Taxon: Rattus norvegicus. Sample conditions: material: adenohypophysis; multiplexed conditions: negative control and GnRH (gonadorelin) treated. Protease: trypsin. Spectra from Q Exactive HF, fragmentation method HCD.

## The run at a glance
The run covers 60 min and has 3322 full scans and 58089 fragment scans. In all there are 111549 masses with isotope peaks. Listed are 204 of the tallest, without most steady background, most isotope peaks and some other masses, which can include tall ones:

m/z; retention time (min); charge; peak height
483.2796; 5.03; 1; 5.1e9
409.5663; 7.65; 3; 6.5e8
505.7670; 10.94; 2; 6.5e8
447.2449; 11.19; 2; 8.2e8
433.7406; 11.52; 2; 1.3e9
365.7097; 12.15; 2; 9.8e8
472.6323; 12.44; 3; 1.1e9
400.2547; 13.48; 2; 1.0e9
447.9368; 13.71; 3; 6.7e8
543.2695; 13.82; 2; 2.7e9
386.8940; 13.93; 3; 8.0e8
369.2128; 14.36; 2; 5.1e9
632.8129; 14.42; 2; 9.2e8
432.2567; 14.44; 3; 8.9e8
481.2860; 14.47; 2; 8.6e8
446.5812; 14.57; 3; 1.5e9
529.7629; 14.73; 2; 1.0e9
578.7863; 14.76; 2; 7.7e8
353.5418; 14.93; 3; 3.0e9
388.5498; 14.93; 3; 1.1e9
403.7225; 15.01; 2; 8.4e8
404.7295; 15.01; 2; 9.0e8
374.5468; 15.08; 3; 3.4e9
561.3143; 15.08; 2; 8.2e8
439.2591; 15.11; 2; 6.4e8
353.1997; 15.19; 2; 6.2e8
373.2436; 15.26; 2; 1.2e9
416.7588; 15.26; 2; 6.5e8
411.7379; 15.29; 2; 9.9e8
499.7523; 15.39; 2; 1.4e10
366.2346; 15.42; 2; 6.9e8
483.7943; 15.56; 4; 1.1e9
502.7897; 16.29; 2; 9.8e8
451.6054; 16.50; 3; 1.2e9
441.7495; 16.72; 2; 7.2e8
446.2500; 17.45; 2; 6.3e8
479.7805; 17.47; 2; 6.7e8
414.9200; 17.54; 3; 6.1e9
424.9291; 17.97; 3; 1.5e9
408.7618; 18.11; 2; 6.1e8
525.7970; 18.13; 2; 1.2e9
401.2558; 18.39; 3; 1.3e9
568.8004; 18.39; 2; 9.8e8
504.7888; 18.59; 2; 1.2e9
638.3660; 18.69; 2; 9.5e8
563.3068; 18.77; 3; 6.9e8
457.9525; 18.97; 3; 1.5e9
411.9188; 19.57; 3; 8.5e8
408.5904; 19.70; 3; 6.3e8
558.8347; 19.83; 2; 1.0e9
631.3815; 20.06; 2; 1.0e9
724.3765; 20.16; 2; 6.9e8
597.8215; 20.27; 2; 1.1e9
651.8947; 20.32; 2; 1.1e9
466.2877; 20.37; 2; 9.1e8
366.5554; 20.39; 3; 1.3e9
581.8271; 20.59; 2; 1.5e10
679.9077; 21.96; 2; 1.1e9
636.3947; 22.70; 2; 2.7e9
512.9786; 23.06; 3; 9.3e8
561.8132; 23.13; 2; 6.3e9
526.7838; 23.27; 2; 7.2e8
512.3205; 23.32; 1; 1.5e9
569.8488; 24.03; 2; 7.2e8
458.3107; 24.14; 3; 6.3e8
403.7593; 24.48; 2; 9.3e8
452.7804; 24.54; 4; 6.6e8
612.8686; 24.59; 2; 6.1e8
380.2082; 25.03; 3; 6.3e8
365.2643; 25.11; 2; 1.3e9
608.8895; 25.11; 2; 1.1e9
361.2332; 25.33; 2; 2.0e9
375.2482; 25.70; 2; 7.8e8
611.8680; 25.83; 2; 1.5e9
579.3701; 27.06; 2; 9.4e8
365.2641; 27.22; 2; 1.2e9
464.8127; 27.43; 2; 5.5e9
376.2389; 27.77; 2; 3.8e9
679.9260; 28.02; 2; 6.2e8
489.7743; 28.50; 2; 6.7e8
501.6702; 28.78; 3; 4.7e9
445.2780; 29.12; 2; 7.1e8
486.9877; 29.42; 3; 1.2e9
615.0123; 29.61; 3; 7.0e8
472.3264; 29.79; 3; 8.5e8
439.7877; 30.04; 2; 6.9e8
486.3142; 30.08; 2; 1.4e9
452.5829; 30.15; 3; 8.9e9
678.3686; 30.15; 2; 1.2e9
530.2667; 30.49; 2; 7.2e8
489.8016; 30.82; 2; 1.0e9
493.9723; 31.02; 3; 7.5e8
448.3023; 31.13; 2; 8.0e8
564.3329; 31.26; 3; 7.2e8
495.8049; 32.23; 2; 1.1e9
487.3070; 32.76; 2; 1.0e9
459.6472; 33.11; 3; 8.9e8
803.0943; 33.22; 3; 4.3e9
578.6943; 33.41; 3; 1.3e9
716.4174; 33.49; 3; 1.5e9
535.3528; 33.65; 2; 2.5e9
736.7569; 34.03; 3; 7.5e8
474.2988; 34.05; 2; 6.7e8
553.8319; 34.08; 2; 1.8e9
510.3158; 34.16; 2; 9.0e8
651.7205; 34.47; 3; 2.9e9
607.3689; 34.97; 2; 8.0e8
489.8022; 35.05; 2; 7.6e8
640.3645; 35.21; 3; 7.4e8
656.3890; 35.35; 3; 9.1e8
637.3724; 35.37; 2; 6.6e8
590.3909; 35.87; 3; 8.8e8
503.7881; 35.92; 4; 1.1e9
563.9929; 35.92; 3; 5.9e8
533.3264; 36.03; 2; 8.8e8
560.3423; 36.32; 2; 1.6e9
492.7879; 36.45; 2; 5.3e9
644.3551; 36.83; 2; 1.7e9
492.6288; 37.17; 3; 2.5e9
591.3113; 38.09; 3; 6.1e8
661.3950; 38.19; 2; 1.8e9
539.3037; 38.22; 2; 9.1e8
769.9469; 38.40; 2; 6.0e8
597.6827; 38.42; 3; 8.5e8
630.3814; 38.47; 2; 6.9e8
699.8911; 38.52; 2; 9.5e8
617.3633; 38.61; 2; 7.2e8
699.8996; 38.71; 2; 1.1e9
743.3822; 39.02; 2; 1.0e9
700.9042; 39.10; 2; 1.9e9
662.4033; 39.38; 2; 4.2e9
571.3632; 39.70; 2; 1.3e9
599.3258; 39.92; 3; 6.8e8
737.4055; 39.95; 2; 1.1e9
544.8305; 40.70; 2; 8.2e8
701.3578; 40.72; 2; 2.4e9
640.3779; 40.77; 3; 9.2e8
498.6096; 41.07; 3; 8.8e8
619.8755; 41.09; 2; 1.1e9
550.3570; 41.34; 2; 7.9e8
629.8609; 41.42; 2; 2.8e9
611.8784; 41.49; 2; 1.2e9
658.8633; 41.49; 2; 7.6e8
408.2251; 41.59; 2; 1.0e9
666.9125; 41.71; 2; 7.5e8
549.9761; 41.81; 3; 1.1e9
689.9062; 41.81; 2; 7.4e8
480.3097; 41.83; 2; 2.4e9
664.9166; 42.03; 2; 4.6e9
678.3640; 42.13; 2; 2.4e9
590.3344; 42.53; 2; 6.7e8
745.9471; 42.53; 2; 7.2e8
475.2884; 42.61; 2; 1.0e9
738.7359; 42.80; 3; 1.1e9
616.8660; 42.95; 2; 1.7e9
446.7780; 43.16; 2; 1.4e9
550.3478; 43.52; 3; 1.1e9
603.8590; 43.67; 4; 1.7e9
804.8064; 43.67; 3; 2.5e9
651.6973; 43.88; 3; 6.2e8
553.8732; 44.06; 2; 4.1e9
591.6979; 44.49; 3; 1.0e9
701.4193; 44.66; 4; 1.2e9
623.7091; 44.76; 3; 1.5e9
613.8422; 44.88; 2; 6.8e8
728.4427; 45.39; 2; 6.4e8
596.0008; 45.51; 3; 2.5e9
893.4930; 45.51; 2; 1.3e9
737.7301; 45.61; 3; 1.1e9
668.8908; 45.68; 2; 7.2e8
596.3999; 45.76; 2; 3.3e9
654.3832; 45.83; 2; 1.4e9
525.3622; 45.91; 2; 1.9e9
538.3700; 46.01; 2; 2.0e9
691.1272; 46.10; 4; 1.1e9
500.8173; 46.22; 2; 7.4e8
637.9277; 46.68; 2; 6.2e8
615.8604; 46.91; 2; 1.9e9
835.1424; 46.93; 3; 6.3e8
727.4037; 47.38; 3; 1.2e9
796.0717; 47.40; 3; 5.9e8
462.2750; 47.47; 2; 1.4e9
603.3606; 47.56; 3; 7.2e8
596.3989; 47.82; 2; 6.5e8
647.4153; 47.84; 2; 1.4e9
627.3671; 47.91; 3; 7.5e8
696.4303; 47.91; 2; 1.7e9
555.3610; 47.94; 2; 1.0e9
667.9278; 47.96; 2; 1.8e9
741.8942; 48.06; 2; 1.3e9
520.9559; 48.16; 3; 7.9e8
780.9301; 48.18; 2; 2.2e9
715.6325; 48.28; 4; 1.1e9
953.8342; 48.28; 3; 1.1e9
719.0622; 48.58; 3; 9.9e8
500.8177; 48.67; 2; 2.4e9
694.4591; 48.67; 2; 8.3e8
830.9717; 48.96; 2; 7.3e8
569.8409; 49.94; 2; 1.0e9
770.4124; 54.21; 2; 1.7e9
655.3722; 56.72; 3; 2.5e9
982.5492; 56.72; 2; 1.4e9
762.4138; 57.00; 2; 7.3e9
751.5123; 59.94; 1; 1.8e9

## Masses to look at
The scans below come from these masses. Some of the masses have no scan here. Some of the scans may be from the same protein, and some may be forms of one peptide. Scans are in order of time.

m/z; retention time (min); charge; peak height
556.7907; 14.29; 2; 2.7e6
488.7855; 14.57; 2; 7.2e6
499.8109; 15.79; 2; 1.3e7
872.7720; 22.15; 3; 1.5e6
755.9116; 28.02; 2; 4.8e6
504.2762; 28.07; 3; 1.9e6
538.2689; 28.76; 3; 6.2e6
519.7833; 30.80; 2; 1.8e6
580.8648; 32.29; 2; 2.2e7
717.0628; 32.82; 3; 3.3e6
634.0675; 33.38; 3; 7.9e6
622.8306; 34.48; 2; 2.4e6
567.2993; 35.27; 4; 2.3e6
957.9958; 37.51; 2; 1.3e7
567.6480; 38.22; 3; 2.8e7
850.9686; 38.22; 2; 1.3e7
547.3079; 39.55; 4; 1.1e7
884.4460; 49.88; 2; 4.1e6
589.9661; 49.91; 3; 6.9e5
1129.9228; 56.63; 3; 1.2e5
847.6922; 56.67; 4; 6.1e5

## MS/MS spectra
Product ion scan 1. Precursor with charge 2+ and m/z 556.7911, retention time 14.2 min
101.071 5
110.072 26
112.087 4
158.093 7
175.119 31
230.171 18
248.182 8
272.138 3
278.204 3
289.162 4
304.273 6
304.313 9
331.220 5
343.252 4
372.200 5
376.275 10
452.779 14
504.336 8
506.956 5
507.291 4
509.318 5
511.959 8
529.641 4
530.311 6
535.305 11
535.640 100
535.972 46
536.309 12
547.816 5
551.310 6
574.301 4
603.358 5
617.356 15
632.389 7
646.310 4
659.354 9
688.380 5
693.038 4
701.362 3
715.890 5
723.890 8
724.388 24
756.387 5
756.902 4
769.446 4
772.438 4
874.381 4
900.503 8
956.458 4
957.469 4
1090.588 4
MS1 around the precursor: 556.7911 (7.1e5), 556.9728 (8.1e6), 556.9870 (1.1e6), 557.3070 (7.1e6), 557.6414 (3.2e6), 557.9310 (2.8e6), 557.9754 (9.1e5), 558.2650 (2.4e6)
Possible peptides: unassigned

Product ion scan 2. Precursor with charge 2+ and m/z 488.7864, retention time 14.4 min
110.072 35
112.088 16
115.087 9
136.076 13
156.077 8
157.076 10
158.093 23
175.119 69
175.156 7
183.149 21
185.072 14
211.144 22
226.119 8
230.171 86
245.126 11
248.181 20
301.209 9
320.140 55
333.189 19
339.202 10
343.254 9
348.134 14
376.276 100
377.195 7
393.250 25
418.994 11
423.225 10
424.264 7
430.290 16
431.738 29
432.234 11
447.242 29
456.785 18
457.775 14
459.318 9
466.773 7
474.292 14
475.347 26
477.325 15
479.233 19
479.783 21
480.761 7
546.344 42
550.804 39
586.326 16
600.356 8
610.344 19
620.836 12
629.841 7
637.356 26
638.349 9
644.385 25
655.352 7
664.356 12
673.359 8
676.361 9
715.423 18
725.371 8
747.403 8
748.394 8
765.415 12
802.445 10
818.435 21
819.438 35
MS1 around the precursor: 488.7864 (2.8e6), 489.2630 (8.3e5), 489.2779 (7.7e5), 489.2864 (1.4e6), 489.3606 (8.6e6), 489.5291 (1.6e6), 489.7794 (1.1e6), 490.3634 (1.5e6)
Possible peptides:
* [TMT6plex]-ALTEASR	probable, 95%
From: Leucine-rich repeat-containing protein 42 (Lrrc42, Q4KM95)
Assigned peaks:
intact tag: 230.171
y1: 175.119
b4: 644.385
y1-NH3: 158.093
precursor-H2O²⁺: 479.783
y3: 333.189
b5: 715.423
immonium R-NH3: 112.088
y2-NH3: 245.126
b6: 802.445
b1: 301.209
y6: 676.361

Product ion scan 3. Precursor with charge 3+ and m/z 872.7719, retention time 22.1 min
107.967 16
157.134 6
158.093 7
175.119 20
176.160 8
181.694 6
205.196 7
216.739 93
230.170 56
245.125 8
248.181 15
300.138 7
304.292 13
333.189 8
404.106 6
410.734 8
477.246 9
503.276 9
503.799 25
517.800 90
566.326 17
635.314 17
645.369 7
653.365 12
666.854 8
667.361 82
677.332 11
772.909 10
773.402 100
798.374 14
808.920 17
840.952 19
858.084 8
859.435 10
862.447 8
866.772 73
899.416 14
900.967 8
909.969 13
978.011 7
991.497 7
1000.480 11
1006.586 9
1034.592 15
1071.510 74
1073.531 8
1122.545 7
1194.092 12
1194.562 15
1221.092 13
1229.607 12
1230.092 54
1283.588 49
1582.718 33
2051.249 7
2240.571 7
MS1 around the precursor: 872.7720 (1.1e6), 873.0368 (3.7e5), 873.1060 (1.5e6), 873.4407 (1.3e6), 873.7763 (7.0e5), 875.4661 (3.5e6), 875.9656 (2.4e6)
Possible peptides:
* [TMT6plex]-GSESSK[TMT6plex]PW[Oxidation]PDATTYGTGSASR	favoured, 75%
From: Thyroid hormone receptor-associated protein 3 (Thrap3, Q5M7V8), if the peptide is right
Assigned peaks:
b10²⁺: 773.402
b6²⁺: 517.800
b8²⁺: 667.361
y11: 1071.510
precursor-H2O³⁺: 866.772
intact tag: 230.170
y13: 1283.588
y15: 1582.718
y1: 175.119
b7²⁺: 566.326
b11²⁺: 808.920
y7: 635.314
b6: 1034.592
y8: 798.374
y9: 899.416
b13²⁺: 909.969
y10: 1000.480
b5: 677.332
b12²⁺: 859.435
y5: 477.246
b13-H2O²⁺: 900.967
y3: 333.189
y2-NH3: 245.125
y1-NH3: 158.093
b14²⁺: 991.497

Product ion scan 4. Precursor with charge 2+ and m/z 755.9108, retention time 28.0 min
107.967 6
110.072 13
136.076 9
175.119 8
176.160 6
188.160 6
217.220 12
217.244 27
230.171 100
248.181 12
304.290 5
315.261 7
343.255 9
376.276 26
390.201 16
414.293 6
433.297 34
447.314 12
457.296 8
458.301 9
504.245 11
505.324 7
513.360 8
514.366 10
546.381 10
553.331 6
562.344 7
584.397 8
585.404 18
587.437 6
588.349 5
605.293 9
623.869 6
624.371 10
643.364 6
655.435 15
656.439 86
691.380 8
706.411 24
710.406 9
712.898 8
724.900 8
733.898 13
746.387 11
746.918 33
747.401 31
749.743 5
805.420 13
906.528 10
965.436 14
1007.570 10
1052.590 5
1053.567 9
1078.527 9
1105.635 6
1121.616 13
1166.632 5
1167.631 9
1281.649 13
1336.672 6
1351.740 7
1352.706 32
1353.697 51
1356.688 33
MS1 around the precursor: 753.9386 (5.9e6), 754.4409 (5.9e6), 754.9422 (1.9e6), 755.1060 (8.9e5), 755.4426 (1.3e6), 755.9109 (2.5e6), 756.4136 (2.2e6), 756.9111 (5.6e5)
Possible peptides:
* [TMT6plex]-C[Carbamidomethyl]NTTVC[Carbamidomethyl]LGK[TMT6plex]	secure, 99%
From: N-terminal kinase-like protein (Scyl1, Q5M9F8)
Assigned peaks:
intact tag: 230.171
y2: 433.297
precursor-NH3²⁺: 747.401
y1: 376.276
y4: 706.411
b1: 390.201
b6: 965.436
y8: 1121.616
b2: 504.245
y3: 546.381
y7: 1007.570
y6: 906.528
b3: 605.293
b7: 1078.527

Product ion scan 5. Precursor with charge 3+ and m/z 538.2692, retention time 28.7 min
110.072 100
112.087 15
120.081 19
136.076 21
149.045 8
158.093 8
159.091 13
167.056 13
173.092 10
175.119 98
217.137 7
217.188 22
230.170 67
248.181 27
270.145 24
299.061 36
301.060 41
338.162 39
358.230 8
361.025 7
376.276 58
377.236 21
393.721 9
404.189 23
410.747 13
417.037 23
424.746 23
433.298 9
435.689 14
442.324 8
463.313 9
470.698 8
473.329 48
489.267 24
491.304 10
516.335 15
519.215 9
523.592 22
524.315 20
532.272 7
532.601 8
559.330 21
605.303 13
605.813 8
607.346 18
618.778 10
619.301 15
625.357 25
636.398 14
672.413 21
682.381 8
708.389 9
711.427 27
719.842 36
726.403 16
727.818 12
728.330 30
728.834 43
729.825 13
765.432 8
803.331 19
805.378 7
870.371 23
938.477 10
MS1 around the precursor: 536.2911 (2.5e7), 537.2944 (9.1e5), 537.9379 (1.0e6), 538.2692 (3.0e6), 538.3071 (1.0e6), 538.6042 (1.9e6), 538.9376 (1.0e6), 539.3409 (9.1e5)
Possible peptides:
* [TMT6plex]-FFTTPDRDNDR	secure, 99%
From: Fibrinogen-like 2 (Fgl2, A6K5C1)
Assigned peaks:
y1: 175.119
intact tag: 230.170
y5²⁺: 338.162
b10²⁺: 719.842
b3: 625.357
y7-NH3: 870.371
y3: 404.189
b1: 377.236
b2: 524.315
immonium F: 120.081
b3-H2O: 607.346
b4: 726.403
immonium R-NH3: 112.087
y7-NH3²⁺: 435.689
b8²⁺: 605.303
b6: 938.477
y10²⁺: 618.778
b4-H2O: 708.389
y4: 519.215
precursor-NH3³⁺: 532.601
y1-NH3: 158.093
precursor-H2O³⁺: 532.272

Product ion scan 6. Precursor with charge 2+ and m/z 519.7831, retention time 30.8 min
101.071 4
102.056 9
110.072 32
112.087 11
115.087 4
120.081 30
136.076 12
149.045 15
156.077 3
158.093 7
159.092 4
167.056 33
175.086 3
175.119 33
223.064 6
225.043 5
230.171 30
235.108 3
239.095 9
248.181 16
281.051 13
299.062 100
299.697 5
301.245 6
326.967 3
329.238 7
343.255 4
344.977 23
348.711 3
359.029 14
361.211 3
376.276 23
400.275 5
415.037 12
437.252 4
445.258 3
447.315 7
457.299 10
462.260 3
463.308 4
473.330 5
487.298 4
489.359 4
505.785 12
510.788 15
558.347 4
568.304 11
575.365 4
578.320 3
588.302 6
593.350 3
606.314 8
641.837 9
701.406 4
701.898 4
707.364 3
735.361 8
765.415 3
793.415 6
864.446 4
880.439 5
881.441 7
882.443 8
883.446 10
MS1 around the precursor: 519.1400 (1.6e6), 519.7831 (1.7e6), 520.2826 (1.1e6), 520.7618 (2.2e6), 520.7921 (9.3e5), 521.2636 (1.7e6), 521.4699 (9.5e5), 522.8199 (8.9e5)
Possible peptides: not identified

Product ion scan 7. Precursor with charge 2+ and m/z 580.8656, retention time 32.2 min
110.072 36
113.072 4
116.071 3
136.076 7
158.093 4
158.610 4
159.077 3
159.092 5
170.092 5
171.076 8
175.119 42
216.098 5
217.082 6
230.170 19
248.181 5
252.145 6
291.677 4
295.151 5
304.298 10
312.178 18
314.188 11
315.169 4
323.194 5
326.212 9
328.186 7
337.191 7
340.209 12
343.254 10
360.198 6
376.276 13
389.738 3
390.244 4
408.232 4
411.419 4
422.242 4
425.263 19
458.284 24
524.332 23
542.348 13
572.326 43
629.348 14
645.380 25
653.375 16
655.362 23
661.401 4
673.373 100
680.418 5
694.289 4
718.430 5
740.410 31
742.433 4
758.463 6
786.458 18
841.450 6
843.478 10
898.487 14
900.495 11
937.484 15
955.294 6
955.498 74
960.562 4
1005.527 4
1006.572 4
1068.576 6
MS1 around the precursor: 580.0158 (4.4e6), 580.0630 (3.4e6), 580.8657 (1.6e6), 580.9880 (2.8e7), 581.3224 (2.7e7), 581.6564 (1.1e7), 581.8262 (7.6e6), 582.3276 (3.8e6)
Possible peptides: no confident match
Part of the spectrum fits: [TMT6plex]-LDNTLGGTSEVIHR (3+), giving y1 175.119, y2 312.178, y3 425.263, b2 458.284, y4 524.332, b3 572.326, y5 653.375, b4 673.373, y6 740.410, b5 786.458, y7 841.450, b6 843.478, b7 900.495, y9 955.498, y10 1068.576

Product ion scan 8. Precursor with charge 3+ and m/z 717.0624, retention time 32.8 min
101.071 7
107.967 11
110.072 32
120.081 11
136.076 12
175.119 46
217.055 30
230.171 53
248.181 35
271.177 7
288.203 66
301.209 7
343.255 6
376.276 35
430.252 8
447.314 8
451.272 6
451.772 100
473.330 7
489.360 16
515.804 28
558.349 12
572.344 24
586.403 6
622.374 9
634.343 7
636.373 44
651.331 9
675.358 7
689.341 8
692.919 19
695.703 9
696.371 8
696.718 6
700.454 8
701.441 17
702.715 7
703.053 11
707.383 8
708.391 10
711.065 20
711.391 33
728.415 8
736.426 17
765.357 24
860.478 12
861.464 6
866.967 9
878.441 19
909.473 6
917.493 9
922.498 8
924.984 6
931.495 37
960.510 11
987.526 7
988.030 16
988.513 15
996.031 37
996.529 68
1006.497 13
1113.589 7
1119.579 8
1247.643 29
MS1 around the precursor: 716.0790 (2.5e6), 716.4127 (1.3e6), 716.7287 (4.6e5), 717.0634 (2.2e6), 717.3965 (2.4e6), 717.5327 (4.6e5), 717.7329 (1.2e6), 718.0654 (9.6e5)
Possible peptides:
* [TMT6plex]-AEK[TMT6plex]DQLQLSC[Carbamidomethyl]TELR	secure, 99%
From: Sperm antigen with calponin homology and coiled-coil domains 1 (Specc1, A0A0G2K5D7)
Assigned peaks:
b4²⁺: 451.772
y2: 288.203
intact tag: 230.171
y1: 175.119
b7²⁺: 636.373
b12²⁺: 931.495
precursor-NH3³⁺: 711.391
y10: 1247.643
b5²⁺: 515.804
b6²⁺: 572.344
y6: 765.357
precursor-H2O³⁺: 711.065
b8²⁺: 692.919
y7: 878.441
b9²⁺: 736.426
b13²⁺: 988.030
y8: 1006.497
y12²⁺: 860.478
b11²⁺: 866.967
b2: 430.252
y9: 1119.579
b12-H2O²⁺: 922.498
b1: 301.209
immonium Q: 101.071
y2-NH3: 271.177
y13²⁺: 924.984

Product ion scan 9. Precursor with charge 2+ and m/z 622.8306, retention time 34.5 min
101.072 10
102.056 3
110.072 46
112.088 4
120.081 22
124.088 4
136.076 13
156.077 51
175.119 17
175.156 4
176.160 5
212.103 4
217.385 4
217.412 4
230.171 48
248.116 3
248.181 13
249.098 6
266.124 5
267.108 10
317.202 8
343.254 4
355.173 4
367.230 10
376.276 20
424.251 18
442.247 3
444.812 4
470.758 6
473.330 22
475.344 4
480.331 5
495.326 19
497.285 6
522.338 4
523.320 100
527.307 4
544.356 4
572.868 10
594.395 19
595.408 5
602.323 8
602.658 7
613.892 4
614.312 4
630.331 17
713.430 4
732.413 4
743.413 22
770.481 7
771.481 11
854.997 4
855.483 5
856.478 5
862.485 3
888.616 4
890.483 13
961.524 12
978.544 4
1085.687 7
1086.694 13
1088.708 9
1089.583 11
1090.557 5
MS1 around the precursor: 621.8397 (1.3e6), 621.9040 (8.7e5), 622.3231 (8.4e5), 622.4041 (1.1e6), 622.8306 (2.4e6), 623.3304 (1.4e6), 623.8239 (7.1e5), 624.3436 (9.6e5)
Possible peptides:
* [TMT6plex]-SPSELFAQH	secure, 99%
From: Thyroid hormone receptor-associated protein 3 (Thrap3, Q5M7V8)
Assigned peaks:
y1: 156.077
intact tag: 230.171
immonium H: 110.072
immonium F: 120.081
b5: 743.413
b4: 630.331
b6: 890.483
b7: 961.524
b8: 1089.583
immonium Q: 101.072
y2-NH3: 267.108
b1: 317.202
y2-H2O: 266.124
precursor-NH3²⁺: 614.312
y3: 355.173
immonium E: 102.056
a6: 862.485

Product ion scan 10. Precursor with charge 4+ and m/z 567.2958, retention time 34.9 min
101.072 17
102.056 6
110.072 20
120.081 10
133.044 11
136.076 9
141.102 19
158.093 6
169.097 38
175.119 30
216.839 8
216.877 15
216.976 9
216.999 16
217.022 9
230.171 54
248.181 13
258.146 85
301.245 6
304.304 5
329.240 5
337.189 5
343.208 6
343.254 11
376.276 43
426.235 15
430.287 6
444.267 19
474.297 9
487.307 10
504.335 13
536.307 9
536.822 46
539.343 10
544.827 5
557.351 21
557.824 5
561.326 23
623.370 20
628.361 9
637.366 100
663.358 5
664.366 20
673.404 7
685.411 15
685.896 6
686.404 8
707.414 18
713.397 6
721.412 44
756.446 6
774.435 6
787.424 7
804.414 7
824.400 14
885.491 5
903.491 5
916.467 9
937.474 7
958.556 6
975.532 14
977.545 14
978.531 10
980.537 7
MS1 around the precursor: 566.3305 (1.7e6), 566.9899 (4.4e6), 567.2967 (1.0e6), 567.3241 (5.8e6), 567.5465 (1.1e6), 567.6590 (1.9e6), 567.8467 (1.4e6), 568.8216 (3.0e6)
Possible peptides:
* [TMT6plex]-DVLQAETSQQLC[Carbamidomethyl]C[Carbamidomethyl]QK[TMT6plex]	secure, 99%
From: Sorting nexin (Snx6, F7FPM8)
Assigned peaks:
intact tag: 230.171
y1: 376.276
b3: 557.351
y3: 664.366
b2: 444.267
immonium Q: 101.072
b4: 685.411
y4: 824.400
y2: 504.335
immonium C(cam): 133.044
y2-NH3: 487.307
b3-H2O: 539.343
y5: 937.474
immonium E: 102.056
b5: 756.446
b6: 885.491

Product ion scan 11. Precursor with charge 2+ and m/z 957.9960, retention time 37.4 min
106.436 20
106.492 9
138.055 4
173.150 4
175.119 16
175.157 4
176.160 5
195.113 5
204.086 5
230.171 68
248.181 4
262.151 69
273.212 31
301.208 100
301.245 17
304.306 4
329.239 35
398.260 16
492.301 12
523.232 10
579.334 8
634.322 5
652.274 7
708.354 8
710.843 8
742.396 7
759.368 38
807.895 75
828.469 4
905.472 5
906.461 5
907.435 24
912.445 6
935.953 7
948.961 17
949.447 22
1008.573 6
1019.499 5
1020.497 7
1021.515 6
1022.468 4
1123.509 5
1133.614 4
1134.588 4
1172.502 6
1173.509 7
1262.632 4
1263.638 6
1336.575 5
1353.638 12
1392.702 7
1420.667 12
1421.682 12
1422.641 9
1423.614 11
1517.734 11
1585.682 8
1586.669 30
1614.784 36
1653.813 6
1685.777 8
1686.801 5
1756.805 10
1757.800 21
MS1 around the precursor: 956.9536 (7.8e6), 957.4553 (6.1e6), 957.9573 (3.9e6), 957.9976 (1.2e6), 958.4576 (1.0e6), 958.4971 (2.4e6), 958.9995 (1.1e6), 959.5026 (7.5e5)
Possible peptides:
* [TMT6plex]-APPPSLTDC[Carbamidomethyl]IGTVDSR	secure, 99%
From: Charged multivesicular body protein 5 (Chmp5, Q4QQV8)
Assigned peaks:
b1: 301.208
y15²⁺: 807.895
y2: 262.151
intact tag: 230.171
y14²⁺: 759.368
y15: 1614.784
a1: 273.212
y8: 907.435
b2: 398.260
y1: 175.119
y13+i: 1421.682
y13: 1420.667
y14: 1517.734
y13²⁺: 710.843
y6: 634.322
y10: 1123.509
internal PP: 195.113
y9: 1022.468
Probably co-isolated: [TMT6plex]-VYSYYNLEESC[Carbamidomethyl]TR (2+), giving b2 492.301, y4 523.232, b3 579.334, y5 652.274, b4 742.396

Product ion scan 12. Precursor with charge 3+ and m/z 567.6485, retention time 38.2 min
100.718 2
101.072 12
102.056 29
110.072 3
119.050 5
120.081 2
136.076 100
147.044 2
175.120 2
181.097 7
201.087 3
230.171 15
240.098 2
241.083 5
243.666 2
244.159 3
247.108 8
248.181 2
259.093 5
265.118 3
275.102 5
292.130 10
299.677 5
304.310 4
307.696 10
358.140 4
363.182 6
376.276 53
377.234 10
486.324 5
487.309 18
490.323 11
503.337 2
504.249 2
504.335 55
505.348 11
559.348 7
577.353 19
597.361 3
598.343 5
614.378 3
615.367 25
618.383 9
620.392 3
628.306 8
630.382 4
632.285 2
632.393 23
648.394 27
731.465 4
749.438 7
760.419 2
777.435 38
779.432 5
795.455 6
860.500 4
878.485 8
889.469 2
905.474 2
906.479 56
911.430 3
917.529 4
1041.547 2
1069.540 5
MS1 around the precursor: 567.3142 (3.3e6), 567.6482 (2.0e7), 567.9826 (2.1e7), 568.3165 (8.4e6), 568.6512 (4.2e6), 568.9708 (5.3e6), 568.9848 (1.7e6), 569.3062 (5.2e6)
Possible peptides:
* [TMT6plex]-FLSAEEYQQK[TMT6plex]	secure, 99%
From: N-terminal kinase-like protein (Scyl1, Q5M9F8)
Assigned peaks:
immonium Y: 136.076
b6: 906.479
y2: 504.335
y1: 376.276
b5: 777.435
immonium E: 102.056
b4: 648.394
y3-NH3: 615.367
y3: 632.393
b3: 577.353
y2-NH3: 487.309
intact tag: 230.171
immonium Q: 101.072
b2: 490.323
b1: 377.234
internal YQ: 292.130
a6: 878.485
a5: 749.438
b3-H2O: 559.348
y4: 795.455
internal EE: 259.093
b7: 1069.540
y2-H2O: 486.324
internal EE-H2O: 241.083
b4-H2O: 630.382
internal AE: 201.087
y2-NH3²⁺: 244.159
a7: 1041.547
immonium F: 120.081

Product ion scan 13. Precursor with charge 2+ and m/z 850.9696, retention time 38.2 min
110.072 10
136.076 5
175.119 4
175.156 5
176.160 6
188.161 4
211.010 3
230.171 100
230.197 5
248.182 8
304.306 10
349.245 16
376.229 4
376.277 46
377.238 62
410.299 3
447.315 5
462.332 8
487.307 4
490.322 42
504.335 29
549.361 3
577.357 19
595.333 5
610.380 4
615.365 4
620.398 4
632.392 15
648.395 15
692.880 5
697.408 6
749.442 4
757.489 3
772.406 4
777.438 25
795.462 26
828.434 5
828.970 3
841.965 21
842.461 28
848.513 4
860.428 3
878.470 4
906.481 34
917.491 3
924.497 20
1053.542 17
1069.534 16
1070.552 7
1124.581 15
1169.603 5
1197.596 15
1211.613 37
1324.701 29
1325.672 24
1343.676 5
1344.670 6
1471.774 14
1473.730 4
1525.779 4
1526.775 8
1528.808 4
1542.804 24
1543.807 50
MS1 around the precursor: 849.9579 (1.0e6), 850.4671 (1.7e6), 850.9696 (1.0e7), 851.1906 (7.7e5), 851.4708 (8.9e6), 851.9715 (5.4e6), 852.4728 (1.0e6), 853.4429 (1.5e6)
Same neutral mass as scan 12, at another charge and at about the same time. The peaks in common include that scan's b4, b5, b6, b7, y1, y2, y3 and y4.
Possible peptides:
* [TMT6plex]-FLSAEEYQQK[TMT6plex]	secure, 99%
From: N-terminal kinase-like protein (Scyl1, Q5M9F8)
Assigned peaks:
intact tag: 230.171
b1: 377.238
y1: 376.277
b2: 490.322
y8: 1211.613
b6: 906.481
y9: 1324.701
y2: 504.335
precursor-NH3²⁺: 842.461
y4: 795.462
b5: 777.438
b9: 1325.672
precursor-H2O²⁺: 841.965
y5: 924.497
b3: 577.357
y6: 1053.542
a1: 349.245
b7: 1069.534
b8: 1197.596
y3: 632.392
y7: 1124.581
b4: 648.395
a2: 462.332
a8: 1169.603
immonium Y: 136.076
a5: 749.442
a4: 620.398
y3-NH3: 615.365
y2-NH3: 487.307
a3: 549.361

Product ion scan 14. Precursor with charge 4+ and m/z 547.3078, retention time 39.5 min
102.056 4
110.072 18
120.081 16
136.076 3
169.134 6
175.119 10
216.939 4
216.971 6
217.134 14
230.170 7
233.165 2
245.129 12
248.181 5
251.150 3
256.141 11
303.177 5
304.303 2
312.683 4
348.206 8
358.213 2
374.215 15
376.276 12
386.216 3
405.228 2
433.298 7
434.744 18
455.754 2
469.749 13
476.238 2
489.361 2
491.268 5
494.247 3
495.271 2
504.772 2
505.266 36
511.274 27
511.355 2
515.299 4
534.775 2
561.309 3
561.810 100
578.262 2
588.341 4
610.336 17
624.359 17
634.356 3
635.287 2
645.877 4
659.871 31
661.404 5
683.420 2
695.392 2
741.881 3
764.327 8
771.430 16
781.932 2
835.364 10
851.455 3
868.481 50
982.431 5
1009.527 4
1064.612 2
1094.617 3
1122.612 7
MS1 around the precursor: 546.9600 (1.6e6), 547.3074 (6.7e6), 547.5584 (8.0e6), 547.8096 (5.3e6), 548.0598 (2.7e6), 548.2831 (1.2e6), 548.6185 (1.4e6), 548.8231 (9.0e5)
Possible peptides:
* [TMT6plex]-RPPDNEALPVPFLHAQR	secure, 99%
From: Phosphatidylinositol glycan anchor biosynthesis, class T (Pigt, A0A8I6GIH3)
Assigned peaks:
b8²⁺: 561.810
y7: 868.481
b7²⁺: 505.266
b10²⁺: 659.871
y4: 511.274
y7²⁺: 434.744
immonium H: 110.072
y5: 624.359
b9²⁺: 610.336
immonium F: 120.081
y6: 771.430
y3: 374.215
internal PF-CO: 217.134
b6²⁺: 469.749
internal PF: 245.129
y4²⁺: 256.141
y1: 175.119
b4²⁺: 348.206
intact tag: 230.170
b8: 1122.612
y2: 303.177
b7: 1009.527
y5²⁺: 312.683
immonium E: 102.056
y6²⁺: 386.216
y4-NH3: 494.247
internal LH: 251.150
y7-NH3: 851.455
a8: 1094.617
b12²⁺: 781.932
internal PFL: 358.213
b5²⁺: 405.228
internal PFLH: 495.271

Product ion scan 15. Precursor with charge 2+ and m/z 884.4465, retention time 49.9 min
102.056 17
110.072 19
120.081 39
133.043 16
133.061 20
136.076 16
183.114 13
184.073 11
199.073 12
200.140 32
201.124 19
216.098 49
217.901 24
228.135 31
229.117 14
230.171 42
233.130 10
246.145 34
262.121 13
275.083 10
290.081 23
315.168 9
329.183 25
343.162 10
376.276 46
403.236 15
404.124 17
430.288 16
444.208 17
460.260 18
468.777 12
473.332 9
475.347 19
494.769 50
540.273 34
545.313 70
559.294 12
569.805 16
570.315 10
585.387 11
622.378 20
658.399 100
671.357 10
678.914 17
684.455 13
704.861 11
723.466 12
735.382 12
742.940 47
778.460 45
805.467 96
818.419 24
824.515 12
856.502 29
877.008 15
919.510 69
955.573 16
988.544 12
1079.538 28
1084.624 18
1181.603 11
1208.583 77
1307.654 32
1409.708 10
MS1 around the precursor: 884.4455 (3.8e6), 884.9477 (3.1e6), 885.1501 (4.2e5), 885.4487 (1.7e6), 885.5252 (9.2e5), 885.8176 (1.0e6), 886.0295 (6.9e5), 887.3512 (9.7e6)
Possible peptides:
* [TMT6plex]-SLDLFNC[Carbamidomethyl]EVTNLN	secure, 99%
From: Acidic leucine-rich nuclear phosphoprotein 32 family member A (Anp32a, P49911)
Assigned peaks:
b4: 658.399
b5: 805.467
b8: 1208.583
b3: 545.313
b6: 919.510
intact tag: 230.171
immonium F: 120.081
y2: 246.145
b9: 1307.654
y2-H2O: 228.135
b7: 1079.538
internal TNL: 329.183
y1: 133.061
y4-NH3: 444.208
immonium E: 102.056
internal NC[Carbamidomethyl]E: 404.124
b2: 430.288
immonium C(cam): 133.043
y2-NH3: 229.117
y3-NH3: 343.162
internal VTN: 315.168

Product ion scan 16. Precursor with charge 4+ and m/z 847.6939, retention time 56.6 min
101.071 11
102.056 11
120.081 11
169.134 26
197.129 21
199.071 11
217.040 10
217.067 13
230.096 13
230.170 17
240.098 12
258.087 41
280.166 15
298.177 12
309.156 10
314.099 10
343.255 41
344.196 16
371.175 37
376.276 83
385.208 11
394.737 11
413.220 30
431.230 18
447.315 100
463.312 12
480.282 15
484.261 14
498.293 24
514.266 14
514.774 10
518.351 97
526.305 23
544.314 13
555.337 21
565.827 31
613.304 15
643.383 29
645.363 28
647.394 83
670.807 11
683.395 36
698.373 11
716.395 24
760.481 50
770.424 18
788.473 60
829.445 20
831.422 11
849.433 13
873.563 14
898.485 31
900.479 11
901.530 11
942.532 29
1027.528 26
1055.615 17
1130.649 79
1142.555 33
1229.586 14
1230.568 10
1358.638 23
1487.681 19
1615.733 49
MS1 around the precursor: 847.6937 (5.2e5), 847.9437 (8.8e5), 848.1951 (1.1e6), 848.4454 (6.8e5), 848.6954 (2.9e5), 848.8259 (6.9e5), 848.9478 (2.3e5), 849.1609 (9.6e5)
Possible peptides:
* [TMT6plex]-LPDQSQEDSEEQPVFSIVPC[Carbamidomethyl]ILEAAK[TMT6plex]	secure, 99%
From: Bq135360 (Saal1, Q7TP01)
Assigned peaks:
y2: 447.315
y3: 518.351
y1: 376.276
y4: 647.394
y8: 1130.649
y5: 760.481
b12: 1615.733
b1: 343.255
internal PC[Carbamidomethyl]I: 371.175
b4: 683.395
b8: 1142.555
b6: 898.485
y8²⁺: 565.827
internal PVFSIV: 643.383
y15-NH3²⁺: 942.532
b7: 1027.528
internal PV-CO: 169.134
b10: 1358.638
b3: 555.337
internal PV: 197.129
b11: 1487.681
internal PVFS: 431.230
b5: 770.424
intact tag: 230.170
internal PVF: 344.196
internal PC[Carbamidomethyl]ILE: 613.304
b9: 1229.586
internal PC[Carbamidomethyl]IL: 484.261
y6: 873.563
internal PVFSI: 544.314
immonium E: 102.056
immonium F: 120.081
immonium Q: 101.071
internal LEAA: 385.208

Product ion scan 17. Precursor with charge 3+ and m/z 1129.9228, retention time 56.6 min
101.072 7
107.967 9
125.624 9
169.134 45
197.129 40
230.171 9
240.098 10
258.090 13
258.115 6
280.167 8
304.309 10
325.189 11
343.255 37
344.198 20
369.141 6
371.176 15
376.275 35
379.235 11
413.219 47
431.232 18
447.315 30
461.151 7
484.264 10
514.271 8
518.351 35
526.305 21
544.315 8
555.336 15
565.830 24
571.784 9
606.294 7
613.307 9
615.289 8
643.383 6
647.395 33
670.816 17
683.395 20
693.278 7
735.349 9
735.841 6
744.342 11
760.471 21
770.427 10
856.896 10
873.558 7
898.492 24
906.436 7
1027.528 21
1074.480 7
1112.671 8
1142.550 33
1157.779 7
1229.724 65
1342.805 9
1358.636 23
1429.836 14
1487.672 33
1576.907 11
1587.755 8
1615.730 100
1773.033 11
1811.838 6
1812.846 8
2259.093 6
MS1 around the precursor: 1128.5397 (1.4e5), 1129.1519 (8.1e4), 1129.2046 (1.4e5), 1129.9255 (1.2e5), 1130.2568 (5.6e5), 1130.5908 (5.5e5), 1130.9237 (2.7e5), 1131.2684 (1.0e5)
Same neutral mass as scan 16, at another charge and at about the same time. Recurring here: scan 16's b12, y1, y2, y3, y4, y5, y6 and y8²⁺.
Possible peptides:
* [TMT6plex]-LPDQSQEDSEEQPVFSIVPC[Carbamidomethyl]ILEAAK[TMT6plex]	secure, 99%
From: Bq135360 (Saal1, Q7TP01)
Assigned peaks:
b12: 1615.730
y9: 1229.724
internal PV-CO: 169.134
internal PV: 197.129
b1: 343.255
y1: 376.275
y3: 518.351
y4: 647.395
b8: 1142.550
b11: 1487.672
y2: 447.315
y8²⁺: 565.830
b6: 898.492
b10: 1358.636
y5: 760.471
b7: 1027.528
internal PVF: 344.198
b4: 683.395
internal PVFS: 431.232
internal PC[Carbamidomethyl]I: 371.176
b3: 555.336
y11: 1429.836
internal PC[Carbamidomethyl]: 258.090
y12: 1576.907
y14: 1773.033
internal QPV: 325.189
b5: 770.427
internal PC[Carbamidomethyl]IL: 484.264
y10: 1342.805
intact tag: 230.171
internal PC[Carbamidomethyl]ILE: 613.307
internal PVFSI: 544.315
b14+i: 1812.846
immonium Q: 101.072
y6: 873.558
internal EDSE: 461.151
internal PVFSIV: 643.383
b14: 1811.838

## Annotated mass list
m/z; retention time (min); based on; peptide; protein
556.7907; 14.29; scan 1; unlabelled; -
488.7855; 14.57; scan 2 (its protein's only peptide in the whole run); [TMT6plex]-ALTEASR; Lrrc42 (rests on one peptide)
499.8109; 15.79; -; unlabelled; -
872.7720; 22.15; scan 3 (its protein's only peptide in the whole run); [TMT6plex]-GSESSK[TMT6plex]PW[Oxidation]PDATTYGTGSASR (uncertain); Thrap3, if the peptide is right (rests on one peptide)
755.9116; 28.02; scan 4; [TMT6plex]-C[Carbamidomethyl]NTTVC[Carbamidomethyl]LGK[TMT6plex]; Scyl1
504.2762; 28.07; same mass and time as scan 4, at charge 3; [TMT6plex]-C[Carbamidomethyl]NTTVC[Carbamidomethyl]LGK[TMT6plex]; Scyl1
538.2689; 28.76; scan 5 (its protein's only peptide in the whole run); [TMT6plex]-FFTTPDRDNDR; Fgl2 (rests on one peptide)
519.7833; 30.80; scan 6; unlabelled; -
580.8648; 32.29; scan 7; unlabelled; -
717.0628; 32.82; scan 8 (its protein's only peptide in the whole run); [TMT6plex]-AEK[TMT6plex]DQLQLSC[Carbamidomethyl]TELR; Specc1 (rests on one peptide)
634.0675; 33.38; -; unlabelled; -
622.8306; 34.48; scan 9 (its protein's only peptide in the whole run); [TMT6plex]-SPSELFAQH; Thrap3 (rests on one peptide)
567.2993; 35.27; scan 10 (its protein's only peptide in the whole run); [TMT6plex]-DVLQAETSQQLC[Carbamidomethyl]C[Carbamidomethyl]QK[TMT6plex]; Snx6 (rests on one peptide)
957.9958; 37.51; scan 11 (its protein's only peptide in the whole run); [TMT6plex]-APPPSLTDC[Carbamidomethyl]IGTVDSR; Chmp5 (rests on one peptide)
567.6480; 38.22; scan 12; [TMT6plex]-FLSAEEYQQK[TMT6plex]; Scyl1
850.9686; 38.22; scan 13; [TMT6plex]-FLSAEEYQQK[TMT6plex]; Scyl1
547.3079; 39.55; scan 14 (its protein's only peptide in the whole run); [TMT6plex]-RPPDNEALPVPFLHAQR; Pigt (rests on one peptide)
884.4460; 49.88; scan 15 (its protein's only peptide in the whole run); [TMT6plex]-SLDLFNC[Carbamidomethyl]EVTNLN; Anp32a (rests on one peptide)
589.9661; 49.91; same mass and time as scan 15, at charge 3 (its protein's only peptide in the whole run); [TMT6plex]-SLDLFNC[Carbamidomethyl]EVTNLN; Anp32a (rests on one peptide)
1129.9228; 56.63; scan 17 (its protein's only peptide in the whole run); [TMT6plex]-LPDQSQEDSEEQPVFSIVPC[Carbamidomethyl]ILEAAK[TMT6plex]; Saal1 (rests on one peptide)
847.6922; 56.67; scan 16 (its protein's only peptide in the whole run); [TMT6plex]-LPDQSQEDSEEQPVFSIVPC[Carbamidomethyl]ILEAAK[TMT6plex]; Saal1 (rests on one peptide)

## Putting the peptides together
- Scans 4, 12 and 13: 2 peptides of N-terminal kinase-like protein (Scyl1, Q5M9F8). These scans cover residues 340-349 and 446-454 of its 807 residues.